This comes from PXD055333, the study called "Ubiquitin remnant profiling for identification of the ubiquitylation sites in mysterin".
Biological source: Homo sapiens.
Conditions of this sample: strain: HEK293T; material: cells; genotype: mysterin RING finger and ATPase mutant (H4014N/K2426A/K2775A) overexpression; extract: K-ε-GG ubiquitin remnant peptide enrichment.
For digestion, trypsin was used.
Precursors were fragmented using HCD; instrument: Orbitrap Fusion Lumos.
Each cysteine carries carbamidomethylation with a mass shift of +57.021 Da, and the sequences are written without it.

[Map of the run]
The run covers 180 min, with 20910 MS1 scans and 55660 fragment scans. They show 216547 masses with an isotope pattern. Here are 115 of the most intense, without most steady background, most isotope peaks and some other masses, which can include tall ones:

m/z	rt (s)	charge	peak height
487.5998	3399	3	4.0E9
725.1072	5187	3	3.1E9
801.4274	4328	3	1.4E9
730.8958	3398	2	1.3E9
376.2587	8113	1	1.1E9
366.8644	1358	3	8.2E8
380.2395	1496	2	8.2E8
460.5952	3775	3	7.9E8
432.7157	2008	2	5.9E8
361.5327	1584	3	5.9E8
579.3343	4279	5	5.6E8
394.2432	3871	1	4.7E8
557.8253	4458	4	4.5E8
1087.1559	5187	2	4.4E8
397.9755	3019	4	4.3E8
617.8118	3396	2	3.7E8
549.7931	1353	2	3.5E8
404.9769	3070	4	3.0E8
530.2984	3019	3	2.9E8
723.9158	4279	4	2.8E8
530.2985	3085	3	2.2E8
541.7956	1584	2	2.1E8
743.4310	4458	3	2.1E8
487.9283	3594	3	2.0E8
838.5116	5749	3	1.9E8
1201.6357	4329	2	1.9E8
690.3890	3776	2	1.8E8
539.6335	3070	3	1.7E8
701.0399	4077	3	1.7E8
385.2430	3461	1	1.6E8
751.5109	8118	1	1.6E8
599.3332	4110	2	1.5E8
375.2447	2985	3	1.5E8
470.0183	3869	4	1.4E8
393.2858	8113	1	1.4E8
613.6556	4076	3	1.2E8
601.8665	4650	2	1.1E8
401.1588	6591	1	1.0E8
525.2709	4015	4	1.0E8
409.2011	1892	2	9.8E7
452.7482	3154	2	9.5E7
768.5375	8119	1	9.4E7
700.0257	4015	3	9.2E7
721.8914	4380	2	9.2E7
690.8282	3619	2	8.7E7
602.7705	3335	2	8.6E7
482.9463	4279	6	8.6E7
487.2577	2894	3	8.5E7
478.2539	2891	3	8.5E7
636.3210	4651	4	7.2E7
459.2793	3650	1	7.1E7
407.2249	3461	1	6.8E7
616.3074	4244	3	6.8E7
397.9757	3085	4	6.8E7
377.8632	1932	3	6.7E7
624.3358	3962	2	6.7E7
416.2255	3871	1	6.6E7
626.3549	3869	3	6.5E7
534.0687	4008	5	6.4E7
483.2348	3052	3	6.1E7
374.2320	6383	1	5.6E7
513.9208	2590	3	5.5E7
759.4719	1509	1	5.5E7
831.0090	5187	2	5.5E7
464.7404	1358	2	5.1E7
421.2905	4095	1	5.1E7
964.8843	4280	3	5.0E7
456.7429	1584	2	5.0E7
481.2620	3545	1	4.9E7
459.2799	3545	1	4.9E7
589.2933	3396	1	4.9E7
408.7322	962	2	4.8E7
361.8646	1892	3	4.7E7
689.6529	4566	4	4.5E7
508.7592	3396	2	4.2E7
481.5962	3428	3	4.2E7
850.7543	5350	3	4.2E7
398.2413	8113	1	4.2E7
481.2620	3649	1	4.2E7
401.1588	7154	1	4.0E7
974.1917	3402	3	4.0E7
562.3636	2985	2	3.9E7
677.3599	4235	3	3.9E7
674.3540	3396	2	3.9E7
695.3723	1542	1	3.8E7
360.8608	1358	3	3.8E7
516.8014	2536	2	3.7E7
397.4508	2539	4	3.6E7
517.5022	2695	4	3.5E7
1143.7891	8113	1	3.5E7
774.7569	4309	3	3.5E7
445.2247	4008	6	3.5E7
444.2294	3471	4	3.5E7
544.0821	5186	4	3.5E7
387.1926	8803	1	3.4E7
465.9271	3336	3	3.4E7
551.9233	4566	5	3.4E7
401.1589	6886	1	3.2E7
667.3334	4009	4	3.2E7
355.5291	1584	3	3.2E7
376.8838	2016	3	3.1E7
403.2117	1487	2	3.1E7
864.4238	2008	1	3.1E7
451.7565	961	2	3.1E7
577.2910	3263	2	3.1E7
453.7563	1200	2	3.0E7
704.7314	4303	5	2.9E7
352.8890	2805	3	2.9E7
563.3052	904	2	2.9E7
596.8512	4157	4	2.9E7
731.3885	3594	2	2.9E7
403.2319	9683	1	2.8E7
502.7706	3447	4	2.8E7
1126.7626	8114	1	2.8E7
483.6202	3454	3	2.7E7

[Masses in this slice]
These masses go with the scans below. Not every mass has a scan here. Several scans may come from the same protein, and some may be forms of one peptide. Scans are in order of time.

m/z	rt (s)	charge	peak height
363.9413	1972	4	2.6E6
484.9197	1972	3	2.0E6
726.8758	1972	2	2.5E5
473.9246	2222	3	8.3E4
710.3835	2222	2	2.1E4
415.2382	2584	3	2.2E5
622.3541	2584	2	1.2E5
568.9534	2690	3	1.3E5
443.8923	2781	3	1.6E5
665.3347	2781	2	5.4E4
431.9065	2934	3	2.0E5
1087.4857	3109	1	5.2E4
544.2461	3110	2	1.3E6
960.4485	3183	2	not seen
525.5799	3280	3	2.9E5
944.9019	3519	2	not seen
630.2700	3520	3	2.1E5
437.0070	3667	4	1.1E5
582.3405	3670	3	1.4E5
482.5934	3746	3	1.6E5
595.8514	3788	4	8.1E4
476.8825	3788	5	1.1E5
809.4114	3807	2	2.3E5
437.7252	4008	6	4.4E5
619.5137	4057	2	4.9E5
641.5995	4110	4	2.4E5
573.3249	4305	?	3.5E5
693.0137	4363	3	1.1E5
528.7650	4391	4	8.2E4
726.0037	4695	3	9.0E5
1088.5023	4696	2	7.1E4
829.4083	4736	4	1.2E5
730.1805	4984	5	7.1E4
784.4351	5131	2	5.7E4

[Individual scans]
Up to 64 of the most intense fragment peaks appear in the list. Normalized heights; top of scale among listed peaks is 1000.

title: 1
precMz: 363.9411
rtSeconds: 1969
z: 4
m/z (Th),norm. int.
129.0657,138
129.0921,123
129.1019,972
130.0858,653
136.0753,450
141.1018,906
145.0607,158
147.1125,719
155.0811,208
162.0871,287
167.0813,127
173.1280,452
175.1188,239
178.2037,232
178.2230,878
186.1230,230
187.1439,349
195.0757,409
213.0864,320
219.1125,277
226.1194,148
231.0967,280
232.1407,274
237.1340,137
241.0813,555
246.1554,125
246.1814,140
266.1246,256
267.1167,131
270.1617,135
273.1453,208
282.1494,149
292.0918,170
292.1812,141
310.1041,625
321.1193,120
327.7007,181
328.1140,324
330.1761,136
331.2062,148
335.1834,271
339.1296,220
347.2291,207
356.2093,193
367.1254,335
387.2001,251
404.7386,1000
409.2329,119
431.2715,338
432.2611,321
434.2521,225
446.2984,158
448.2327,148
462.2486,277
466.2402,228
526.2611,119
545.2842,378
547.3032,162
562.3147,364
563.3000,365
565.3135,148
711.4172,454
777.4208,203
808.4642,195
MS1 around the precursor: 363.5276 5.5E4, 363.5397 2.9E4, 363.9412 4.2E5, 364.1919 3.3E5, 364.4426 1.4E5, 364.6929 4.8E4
Best hit: EESGK(+114.04)PGAHVTVK
Confidence in the match: 99%
From: Heterogeneous nuclear ribonucleoproteins A2/B1 (HNRNPA2B1, P22626)
Peak labels:
129.10  y1-H2O
130.09  y1-NH3
147.11  y1
226.12  internal PGA
231.10  a2
241.08  b2-H2O
246.18  y2
266.12  internal GAH
270.16  y8 3+
292.18  y5 2+
327.70  y6 2+
328.11  b3-H2O
347.23  y3
356.21  y7 2+
387.20  internal SGK(+114.04)
404.74  y8 2+
446.30  y4
462.25  internal PGAHV
711.42  y7
808.46  y8

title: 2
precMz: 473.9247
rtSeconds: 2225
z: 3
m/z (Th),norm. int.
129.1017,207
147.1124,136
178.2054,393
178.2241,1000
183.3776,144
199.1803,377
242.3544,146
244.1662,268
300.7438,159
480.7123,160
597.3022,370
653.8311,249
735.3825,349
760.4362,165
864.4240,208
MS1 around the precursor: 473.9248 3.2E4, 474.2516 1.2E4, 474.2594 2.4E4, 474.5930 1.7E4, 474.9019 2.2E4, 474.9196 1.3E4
Best hit: LLSK(+114.04)EGPAHEPK
Confidence in the match: 99%
From: Double-stranded RNA-specific adenosine deaminase (ADAR, P55265)
Peak labels:
129.10  y1-H2O
147.11  y1
199.18  a2
244.17  y2
597.30  y10 2+
735.38  y7
864.42  y8

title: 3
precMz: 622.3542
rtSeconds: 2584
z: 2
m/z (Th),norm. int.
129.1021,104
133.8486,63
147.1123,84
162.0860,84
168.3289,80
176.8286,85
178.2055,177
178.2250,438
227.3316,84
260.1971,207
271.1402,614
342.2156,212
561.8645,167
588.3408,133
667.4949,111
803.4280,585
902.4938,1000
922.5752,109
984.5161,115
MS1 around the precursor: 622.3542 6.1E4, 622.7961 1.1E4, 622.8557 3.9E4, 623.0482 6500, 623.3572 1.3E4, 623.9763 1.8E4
Best hit: VK(+114.04)VSQAAADLK
Confidence in the match: 99%
From: Guanine nucleotide-binding protein G(I)/G(S)/G(O) subunit gamma-5 (GNG5, P63218) (or a close relative)
Peak labels:
129.10  y1-H2O
147.11  y1
260.20  y2
271.14  internal QAA
342.22  b2
588.34  y6
803.43  y8
902.49  y9
984.52  b9

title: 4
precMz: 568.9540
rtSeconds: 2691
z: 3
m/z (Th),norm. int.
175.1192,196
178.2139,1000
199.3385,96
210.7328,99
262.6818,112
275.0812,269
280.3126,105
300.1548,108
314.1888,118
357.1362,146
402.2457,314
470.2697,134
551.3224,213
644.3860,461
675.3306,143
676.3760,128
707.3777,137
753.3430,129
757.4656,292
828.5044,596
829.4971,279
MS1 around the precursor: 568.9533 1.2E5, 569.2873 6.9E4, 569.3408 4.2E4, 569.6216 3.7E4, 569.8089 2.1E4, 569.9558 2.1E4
Best hit: NCQASTSQALK(+114.04)NIR
Confidence in the match: 90%
From: Helicase ARIP4 (RAD54L2, Q9Y4B4)
Peak labels:
175.12  y1
275.08  b2
402.25  y3
470.27  y7-NH3 2+
644.39  y4
707.38  y12-NH3 2+
757.47  y5
828.50  y6

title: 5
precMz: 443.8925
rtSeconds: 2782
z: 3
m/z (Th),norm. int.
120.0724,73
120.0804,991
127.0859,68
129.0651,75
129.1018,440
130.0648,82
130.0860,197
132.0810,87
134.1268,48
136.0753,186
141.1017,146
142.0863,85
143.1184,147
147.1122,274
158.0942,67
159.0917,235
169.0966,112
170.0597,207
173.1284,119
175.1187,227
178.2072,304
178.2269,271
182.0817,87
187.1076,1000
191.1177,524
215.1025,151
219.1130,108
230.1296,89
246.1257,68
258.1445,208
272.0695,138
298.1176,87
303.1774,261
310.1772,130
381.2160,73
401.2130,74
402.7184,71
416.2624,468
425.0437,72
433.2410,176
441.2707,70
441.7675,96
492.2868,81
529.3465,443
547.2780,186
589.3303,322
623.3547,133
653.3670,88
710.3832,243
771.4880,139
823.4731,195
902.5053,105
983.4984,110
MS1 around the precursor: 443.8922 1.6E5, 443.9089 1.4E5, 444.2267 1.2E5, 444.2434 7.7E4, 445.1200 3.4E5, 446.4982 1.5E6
Best hit: AFQCLSK(+114.04)AYK
Confidence in the match: 99%
From: Tetratricopeptide repeat protein 27 (TTC27, Q6P3X3)
Peak labels:
120.08  F immonium
129.10  y1-H2O
130.09  y1-NH3
136.08  Y immonium
147.11  y1
191.12  a2
219.11  b2
310.18  y2
381.22  y3
401.21  internal SK(+114.04)A
547.28  y8-H2O 2+
623.35  y4
710.38  y5
823.47  y6
983.50  y7

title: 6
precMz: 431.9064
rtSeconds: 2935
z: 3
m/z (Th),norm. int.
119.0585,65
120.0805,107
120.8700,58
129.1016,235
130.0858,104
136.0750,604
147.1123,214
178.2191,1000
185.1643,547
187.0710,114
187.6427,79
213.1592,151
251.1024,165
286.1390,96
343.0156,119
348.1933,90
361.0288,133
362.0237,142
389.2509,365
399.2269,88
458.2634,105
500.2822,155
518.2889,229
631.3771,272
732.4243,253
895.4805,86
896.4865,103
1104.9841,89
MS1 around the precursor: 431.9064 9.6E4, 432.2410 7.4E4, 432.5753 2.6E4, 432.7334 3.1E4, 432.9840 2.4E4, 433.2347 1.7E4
Best hit: LVADYTLEK(+114.04)K
Confidence in the match: 99%
From: Helicase ARIP4 (RAD54L2, Q9Y4B4)
Peak labels:
129.10  y1-H2O
130.09  y1-NH3
136.08  Y immonium
147.11  y1
185.16  a2
187.07  internal AD
213.16  b2
286.14  internal VAD
389.25  y2
399.23  b4
500.28  y3-H2O
518.29  y3
631.38  y4
732.42  y5
895.48  y6

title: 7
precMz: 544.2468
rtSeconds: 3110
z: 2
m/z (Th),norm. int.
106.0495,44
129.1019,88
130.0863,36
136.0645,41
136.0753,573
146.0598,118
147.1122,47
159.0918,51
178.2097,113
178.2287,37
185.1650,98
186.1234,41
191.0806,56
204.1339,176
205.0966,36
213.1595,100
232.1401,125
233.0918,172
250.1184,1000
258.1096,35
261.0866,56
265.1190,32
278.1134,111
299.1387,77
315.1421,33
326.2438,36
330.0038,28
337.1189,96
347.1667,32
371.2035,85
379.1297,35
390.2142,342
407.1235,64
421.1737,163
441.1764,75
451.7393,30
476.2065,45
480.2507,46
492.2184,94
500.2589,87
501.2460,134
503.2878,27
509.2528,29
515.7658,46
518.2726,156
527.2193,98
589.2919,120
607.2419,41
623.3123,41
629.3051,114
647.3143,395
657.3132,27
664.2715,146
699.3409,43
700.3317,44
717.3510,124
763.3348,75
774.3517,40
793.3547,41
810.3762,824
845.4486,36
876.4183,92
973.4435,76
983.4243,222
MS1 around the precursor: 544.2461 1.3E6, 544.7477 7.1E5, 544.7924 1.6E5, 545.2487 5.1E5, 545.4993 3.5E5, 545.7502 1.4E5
Best hit: NYYEQWGK
Confidence in the match: 99%
From: Heterogeneous nuclear ribonucleoproteins A2/B1 (HNRNPA2B1, P22626)
Peak labels:
129.10  y1-H2O
130.09  y1-NH3
136.08  Y immonium
147.11  y1
159.09  W immonium
186.12  y2-H2O
204.13  y2
250.12  a2
258.11  internal EQ
261.09  b2-NH3
278.11  b2
315.14  internal QW
390.21  y3
421.17  internal YEQ
441.18  b3
500.26  y4-H2O
501.25  y4-NH3
518.27  y4
629.31  y5-H2O
647.31  y5
793.35  y6-NH3
810.38  y6
973.44  y7

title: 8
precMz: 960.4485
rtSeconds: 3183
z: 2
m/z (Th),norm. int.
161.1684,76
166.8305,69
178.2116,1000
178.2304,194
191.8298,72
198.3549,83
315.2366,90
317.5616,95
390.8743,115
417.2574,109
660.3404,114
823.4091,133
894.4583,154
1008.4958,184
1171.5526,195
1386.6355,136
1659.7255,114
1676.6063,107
Best hit: IFGTDSQYNAYNEK(+114.04)R
Confidence in the match: 99%
From: Methylsterol monooxygenase 1 (MSMO1, Q15800)
Peak labels:
417.26  y2
660.34  y4
823.41  y5
894.46  y6
1008.50  y7
1171.55  y8
1386.64  y10
1659.73  y13

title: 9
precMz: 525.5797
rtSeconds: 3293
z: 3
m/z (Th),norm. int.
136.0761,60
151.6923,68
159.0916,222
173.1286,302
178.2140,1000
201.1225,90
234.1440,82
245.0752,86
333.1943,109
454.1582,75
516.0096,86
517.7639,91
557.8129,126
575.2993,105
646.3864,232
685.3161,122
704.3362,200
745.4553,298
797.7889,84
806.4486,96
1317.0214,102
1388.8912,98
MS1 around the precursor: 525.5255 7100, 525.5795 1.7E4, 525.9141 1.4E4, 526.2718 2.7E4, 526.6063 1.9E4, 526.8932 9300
Best hit: DK(+114.04)PETWENQWK
Confidence in the match: 90%
From: Methylsterol monooxygenase 1 (MSMO1, Q15800)
Peak labels:
159.09  W immonium
333.19  y2
575.30  y4
685.32  b5
704.34  y5

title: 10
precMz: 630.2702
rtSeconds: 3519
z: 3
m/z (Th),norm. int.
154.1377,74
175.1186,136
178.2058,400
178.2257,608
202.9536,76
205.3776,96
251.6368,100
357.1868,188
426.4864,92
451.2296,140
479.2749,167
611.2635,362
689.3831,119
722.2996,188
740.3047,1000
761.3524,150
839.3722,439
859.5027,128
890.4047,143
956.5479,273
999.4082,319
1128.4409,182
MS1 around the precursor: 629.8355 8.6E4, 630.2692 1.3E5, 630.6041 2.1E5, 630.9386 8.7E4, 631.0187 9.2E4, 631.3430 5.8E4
Best hit: NK(+114.04)EFQECVECFER
Confidence in the match: 99%
From: Tetratricopeptide repeat protein 27 (TTC27, Q6P3X3)
Peak labels:
175.12  y1
357.19  b2
451.23  y3
611.26  y4
722.30  y5-H2O
740.30  y5
761.35  b5
839.37  y6
890.40  b6
999.41  y7
1128.44  y8

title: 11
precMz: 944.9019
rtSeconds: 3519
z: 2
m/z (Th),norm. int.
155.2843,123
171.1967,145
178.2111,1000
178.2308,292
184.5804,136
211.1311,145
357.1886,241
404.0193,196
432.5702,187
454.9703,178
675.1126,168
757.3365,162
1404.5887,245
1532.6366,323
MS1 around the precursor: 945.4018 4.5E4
Best hit: NK(+114.04)EFQECVECFER
Confidence in the match: 60%
From: Tetratricopeptide repeat protein 27 (TTC27, Q6P3X3), if the peptide is right
Peak labels:
357.19  b2
1532.64  y11

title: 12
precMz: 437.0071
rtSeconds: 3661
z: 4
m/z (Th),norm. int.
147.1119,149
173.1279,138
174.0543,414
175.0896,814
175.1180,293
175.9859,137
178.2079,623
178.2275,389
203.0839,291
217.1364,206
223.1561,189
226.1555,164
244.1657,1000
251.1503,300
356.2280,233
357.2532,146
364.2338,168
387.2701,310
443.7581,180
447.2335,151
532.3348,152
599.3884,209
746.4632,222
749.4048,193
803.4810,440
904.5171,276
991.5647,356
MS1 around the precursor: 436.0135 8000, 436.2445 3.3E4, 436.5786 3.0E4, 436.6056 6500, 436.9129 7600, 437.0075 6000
Best hit: IHLPAK(+114.04)EENVILVR
Confidence in the match: 90%
From: Helicase ARIP4 (RAD54L2, Q9Y4B4)
Peak labels:
175.12  y1
223.16  a2
251.15  b2
364.23  b3
387.27  y3

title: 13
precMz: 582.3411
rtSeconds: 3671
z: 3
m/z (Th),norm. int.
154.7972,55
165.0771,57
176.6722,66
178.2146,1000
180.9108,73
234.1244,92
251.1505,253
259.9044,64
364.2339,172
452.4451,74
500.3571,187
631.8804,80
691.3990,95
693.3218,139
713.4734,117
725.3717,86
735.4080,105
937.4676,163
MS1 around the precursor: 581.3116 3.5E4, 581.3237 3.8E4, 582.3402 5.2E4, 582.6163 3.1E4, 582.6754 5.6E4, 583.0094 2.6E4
Best hit: IHLPAK(+114.04)EENVILVR
Confidence in the match: 90%
From: Helicase ARIP4 (RAD54L2, Q9Y4B4)
Peak labels:
251.15  b2
364.23  b3
500.36  y4
691.40  y11 2+
713.47  y6

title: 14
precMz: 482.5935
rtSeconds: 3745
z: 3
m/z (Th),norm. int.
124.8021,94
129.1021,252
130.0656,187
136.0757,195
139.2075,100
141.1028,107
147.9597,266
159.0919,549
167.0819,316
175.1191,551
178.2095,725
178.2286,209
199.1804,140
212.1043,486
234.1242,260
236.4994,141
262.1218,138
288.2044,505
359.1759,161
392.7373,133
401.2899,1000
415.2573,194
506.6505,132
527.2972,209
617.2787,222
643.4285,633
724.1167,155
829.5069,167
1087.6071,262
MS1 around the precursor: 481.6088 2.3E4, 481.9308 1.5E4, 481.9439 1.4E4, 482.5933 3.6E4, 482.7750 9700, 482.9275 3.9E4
Best hit: PNFSGNWK(+114.04)IIR
Confidence in the match: 99%
From: Cellular retinoic acid-binding protein 2 (CRABP2, P29373)
Peak labels:
159.09  W immonium
175.12  y1
212.10  b2
234.12  internal NF-CO
262.12  internal NF
288.20  y2
359.18  b3
401.29  y3
415.26  y5 2+
617.28  b6
643.43  y4
829.51  y5
1087.61  y8

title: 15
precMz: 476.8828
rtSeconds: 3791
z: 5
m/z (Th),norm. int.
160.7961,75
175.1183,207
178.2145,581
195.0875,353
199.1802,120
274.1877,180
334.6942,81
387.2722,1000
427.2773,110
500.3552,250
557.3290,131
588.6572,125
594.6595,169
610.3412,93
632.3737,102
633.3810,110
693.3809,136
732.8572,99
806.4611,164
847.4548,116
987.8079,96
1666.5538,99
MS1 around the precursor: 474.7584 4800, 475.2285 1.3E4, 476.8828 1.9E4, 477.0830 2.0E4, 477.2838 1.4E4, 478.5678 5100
Best hit: GHTVLK(+114.04)IHLPAKEENVILVR
Confidence in the match: 85%
Close rivals: GHTVLKIHLPAK(+114.04)EENVILVR [5%]
Localization is not certain.
From: Helicase ARIP4 (RAD54L2, Q9Y4B4)
Peak labels (top candidate):
175.12  y1
195.09  b2
274.19  y2
387.27  y3
500.36  y4
557.33  b9 2+
594.66  b15 3+
632.37  b11-H2O 2+

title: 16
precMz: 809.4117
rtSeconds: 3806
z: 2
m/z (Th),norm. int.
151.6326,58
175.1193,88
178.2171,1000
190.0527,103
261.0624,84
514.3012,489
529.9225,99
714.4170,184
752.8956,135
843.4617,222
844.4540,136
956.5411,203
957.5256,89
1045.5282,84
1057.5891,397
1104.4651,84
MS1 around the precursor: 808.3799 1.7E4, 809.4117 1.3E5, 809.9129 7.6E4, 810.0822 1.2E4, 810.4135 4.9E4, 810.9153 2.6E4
Best hit: (+42.01)-M(+15.99)EK(+114.04)TLETVPLER
Confidence in the match: 99%
From: Heterogeneous nuclear ribonucleoproteins A2/B1 (HNRNPA2B1, P22626)
Peak labels:
175.12  y1
190.05  b1
514.30  y4
714.42  y6
843.46  y7
956.54  y8
1057.59  y9

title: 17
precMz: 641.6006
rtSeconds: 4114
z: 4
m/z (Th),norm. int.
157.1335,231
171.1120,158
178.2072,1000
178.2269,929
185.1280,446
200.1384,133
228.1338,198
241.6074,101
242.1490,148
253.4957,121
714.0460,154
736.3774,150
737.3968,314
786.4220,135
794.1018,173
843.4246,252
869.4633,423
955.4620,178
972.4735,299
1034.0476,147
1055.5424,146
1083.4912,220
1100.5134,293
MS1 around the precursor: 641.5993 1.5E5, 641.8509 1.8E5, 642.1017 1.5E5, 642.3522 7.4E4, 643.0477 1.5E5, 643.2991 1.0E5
Best hit: IAVAAASK(+114.04)PAVEIKQEGDTFYIK
Confidence in the match: 80%
Close rivals: IAVAAASKPAVEIK(+114.04)QEGDTFYIK [10%]
Localization is not certain.
From: Cellular retinoic acid-binding protein 2 (CRABP2, P29373)
Peak labels (top candidate):
157.13  a2
185.13  b2
242.15  internal AVA
843.42  y7
869.46  y15 2+
972.47  y8
1034.05  y17 2+
1083.49  y9-NH3
1100.51  y9

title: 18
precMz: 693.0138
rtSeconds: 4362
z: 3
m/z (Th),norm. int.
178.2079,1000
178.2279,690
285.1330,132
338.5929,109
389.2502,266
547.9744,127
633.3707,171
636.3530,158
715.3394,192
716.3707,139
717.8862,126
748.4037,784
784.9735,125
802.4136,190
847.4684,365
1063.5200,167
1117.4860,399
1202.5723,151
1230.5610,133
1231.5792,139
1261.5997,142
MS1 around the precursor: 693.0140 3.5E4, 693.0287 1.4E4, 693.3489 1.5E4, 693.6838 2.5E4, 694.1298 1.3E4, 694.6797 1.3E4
Best hit: FHSETLTEGDLVDLMK(+114.04)K
Confidence in the match: 85%
Close rivals: FHSETLTEGDLVDLMKK(+114.04) [5%]
Localization is not certain.
From: Carbonyl reductase [NADPH] 3 (CBR3, O75828)
Peak labels (top candidate):
285.13  b2
389.25  y2
633.37  y4
715.34  b6
748.40  y5
847.47  y6
1117.49  b10
1202.57  a11
1230.56  b11

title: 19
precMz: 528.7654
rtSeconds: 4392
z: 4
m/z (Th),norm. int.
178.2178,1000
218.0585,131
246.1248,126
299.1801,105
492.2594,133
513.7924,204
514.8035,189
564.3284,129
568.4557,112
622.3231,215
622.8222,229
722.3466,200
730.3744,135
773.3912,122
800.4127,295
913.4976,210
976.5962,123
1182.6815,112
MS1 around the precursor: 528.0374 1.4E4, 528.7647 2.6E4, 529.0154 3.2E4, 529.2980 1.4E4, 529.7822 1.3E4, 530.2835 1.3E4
Best hit: FK(+114.04)TSSGFGCILAHSMGLGK
Confidence in the match: 90%
From: Helicase ARIP4 (RAD54L2, Q9Y4B4)
Peak labels:
513.79  y10 2+
622.32  y12 2+
622.82  y12 2+ iso1
722.35  b6
800.41  y8
913.50  y9

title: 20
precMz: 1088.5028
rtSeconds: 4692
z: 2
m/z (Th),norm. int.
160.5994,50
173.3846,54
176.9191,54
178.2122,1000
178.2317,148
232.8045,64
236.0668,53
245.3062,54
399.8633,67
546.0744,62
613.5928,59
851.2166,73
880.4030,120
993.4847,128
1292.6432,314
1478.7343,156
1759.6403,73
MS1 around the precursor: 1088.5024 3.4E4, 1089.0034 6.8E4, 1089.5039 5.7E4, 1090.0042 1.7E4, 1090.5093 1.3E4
Best hit: NYYEQWGK(+114.04)LTDCVVMR
Confidence in the match: 90%
From: Heterogeneous nuclear ribonucleoproteins A2/B1 (HNRNPA2B1, P22626)
Peak labels:
880.40  y7
993.48  y8
1292.64  y10
1478.73  y11

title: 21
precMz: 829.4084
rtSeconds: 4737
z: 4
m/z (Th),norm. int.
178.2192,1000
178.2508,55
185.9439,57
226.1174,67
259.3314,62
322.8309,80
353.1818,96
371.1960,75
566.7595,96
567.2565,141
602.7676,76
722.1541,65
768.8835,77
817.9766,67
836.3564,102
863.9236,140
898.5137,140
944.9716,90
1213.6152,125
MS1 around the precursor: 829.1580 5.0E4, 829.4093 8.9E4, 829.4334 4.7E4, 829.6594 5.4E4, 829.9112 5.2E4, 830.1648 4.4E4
Best hit: unidentified

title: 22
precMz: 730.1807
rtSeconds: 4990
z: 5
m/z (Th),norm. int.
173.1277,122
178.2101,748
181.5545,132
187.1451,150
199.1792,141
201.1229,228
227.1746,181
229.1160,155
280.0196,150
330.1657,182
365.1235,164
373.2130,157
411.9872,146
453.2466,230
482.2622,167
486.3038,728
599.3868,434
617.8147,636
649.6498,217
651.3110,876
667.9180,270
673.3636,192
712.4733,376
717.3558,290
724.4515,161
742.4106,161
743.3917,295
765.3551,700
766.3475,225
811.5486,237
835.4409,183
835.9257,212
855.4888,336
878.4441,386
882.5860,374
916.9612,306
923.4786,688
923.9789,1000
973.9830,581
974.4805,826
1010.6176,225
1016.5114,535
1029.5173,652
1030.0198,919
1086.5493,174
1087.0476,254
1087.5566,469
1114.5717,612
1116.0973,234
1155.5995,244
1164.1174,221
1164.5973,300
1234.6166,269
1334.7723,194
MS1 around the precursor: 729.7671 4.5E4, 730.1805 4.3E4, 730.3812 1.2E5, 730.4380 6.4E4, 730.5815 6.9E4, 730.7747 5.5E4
Best hit: ATSLEK(+114.04)QHKHDLLTEPDLGVTIDLINPDTYR
Confidence in the match: 45%
Close rivals: ATSLEKQHK(+114.04)HDLLTEPDLGVTIDLINPDTYR [45%]
Localization is not certain.
From: RNA polymerase II-associated factor 1 homolog (PAF1, Q8N7H5)
Peak labels (top candidate):
330.17  internal SLE
373.21  b4
482.26  internal PDLGV
651.31  y5
743.39  b19 3+
765.36  y6
878.44  y7
923.48  b15 2+
923.98  b15 2+ iso1
974.48  y8-NH3
1016.51  y18 2+
1029.52  b17 2+
1030.02  b17 2+ iso1
1114.57  b19 2+
1155.60  b20-NH3 2+
1164.12  b20 2+

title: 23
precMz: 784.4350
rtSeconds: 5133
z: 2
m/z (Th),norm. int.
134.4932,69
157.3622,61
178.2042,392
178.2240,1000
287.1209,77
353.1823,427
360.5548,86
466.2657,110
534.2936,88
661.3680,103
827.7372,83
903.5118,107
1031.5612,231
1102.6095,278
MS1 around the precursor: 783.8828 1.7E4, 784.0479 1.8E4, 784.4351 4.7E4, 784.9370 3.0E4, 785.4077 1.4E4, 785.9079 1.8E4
Best hit: (-17.03)-QIQLAQK(+114.04)LEIMR
Confidence in the match: 90%
From: Hepatocyte growth factor-regulated tyrosine kinase substrate (HGS, O14964)
Peak labels:
353.18  b3
466.27  b4
661.37  y5
903.51  y6
1031.56  y7
1102.61  y8

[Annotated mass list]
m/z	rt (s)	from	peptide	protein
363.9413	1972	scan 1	EESGK(+114.04)PGAHVTVK	HNRNPA2B1
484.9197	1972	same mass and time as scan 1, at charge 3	EESGK(+114.04)PGAHVTVK	HNRNPA2B1
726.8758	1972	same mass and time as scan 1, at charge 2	EESGK(+114.04)PGAHVTVK	HNRNPA2B1
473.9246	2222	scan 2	LLSK(+114.04)EGPAHEPK	ADAR
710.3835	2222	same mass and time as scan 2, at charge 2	LLSK(+114.04)EGPAHEPK	ADAR
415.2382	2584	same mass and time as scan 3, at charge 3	VK(+114.04)VSQAAADLK	GNG5 (or a close relative)
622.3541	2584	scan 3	VK(+114.04)VSQAAADLK	GNG5 (or a close relative)
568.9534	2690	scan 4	NCQASTSQALK(+114.04)NIR	RAD54L2
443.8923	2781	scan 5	AFQCLSK(+114.04)AYK	TTC27
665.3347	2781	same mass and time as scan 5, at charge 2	AFQCLSK(+114.04)AYK	TTC27
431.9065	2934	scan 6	LVADYTLEK(+114.04)K	RAD54L2
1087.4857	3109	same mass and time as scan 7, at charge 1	NYYEQWGK	HNRNPA2B1
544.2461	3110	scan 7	NYYEQWGK	HNRNPA2B1
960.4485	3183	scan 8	IFGTDSQYNAYNEK(+114.04)R	MSMO1
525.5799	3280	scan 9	DK(+114.04)PETWENQWK	MSMO1
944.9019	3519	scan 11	NK(+114.04)EFQECVECFER (uncertain)	TTC27, if the peptide is right
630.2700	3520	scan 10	NK(+114.04)EFQECVECFER	TTC27
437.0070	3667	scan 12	IHLPAK(+114.04)EENVILVR	RAD54L2
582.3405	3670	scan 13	IHLPAK(+114.04)EENVILVR	RAD54L2
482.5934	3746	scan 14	PNFSGNWK(+114.04)IIR	CRABP2
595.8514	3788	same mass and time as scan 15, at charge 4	GHTVLK(+114.04)IHLPAKEENVILVR (site uncertain)	RAD54L2
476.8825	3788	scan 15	GHTVLK(+114.04)IHLPAKEENVILVR (site uncertain)	RAD54L2
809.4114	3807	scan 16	(+42.01)-M(+15.99)EK(+114.04)TLETVPLER	HNRNPA2B1
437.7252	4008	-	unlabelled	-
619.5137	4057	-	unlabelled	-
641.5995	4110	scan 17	IAVAAASK(+114.04)PAVEIKQEGDTFYIK (site uncertain)	CRABP2
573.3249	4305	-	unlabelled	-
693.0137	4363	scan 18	FHSETLTEGDLVDLMK(+114.04)K (site uncertain)	CBR3
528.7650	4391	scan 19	FK(+114.04)TSSGFGCILAHSMGLGK	RAD54L2
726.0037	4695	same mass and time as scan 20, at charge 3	NYYEQWGK(+114.04)LTDCVVMR	HNRNPA2B1
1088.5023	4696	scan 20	NYYEQWGK(+114.04)LTDCVVMR	HNRNPA2B1
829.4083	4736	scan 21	unlabelled	-
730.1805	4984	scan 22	ATSLEK(+114.04)QHKHDLLTEPDLGVTIDLINPDTYR (site uncertain)	PAF1
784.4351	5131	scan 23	(-17.03)-QIQLAQK(+114.04)LEIMR	HGS

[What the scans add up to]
- Scans 1, 7, 16 and 20: 4 peptides of Heterogeneous nuclear ribonucleoproteins A2/B1 (HNRNPA2B1, P22626). These scans cover residues 1-12, 39-54 and 100-112 of its 353 residues.
- Scans 4, 6, 12, 13, 15 and 19: 5 peptides of Helicase ARIP4 (RAD54L2, Q9Y4B4). These scans cover residues 293-311, 470-483, 563-582 and 864-873 of its 1467 residues.
- Scans 5 and 10: 2 peptides of Tetratricopeptide repeat protein 27 (TTC27, Q6P3X3). These scans cover residues 540-552 and 733-742 of its 843 residues. Scan 11 may belong here too.
- Scans 8 and 9: 2 peptides of Methylsterol monooxygenase 1 (MSMO1, Q15800). These scans cover residues 86-96 and 271-285 of its 293 residues.
- Scans 14 and 17: 2 peptides of Cellular retinoic acid-binding protein 2 (CRABP2, P29373). These scans cover residues 2-12 and 32-54 of its 138 residues.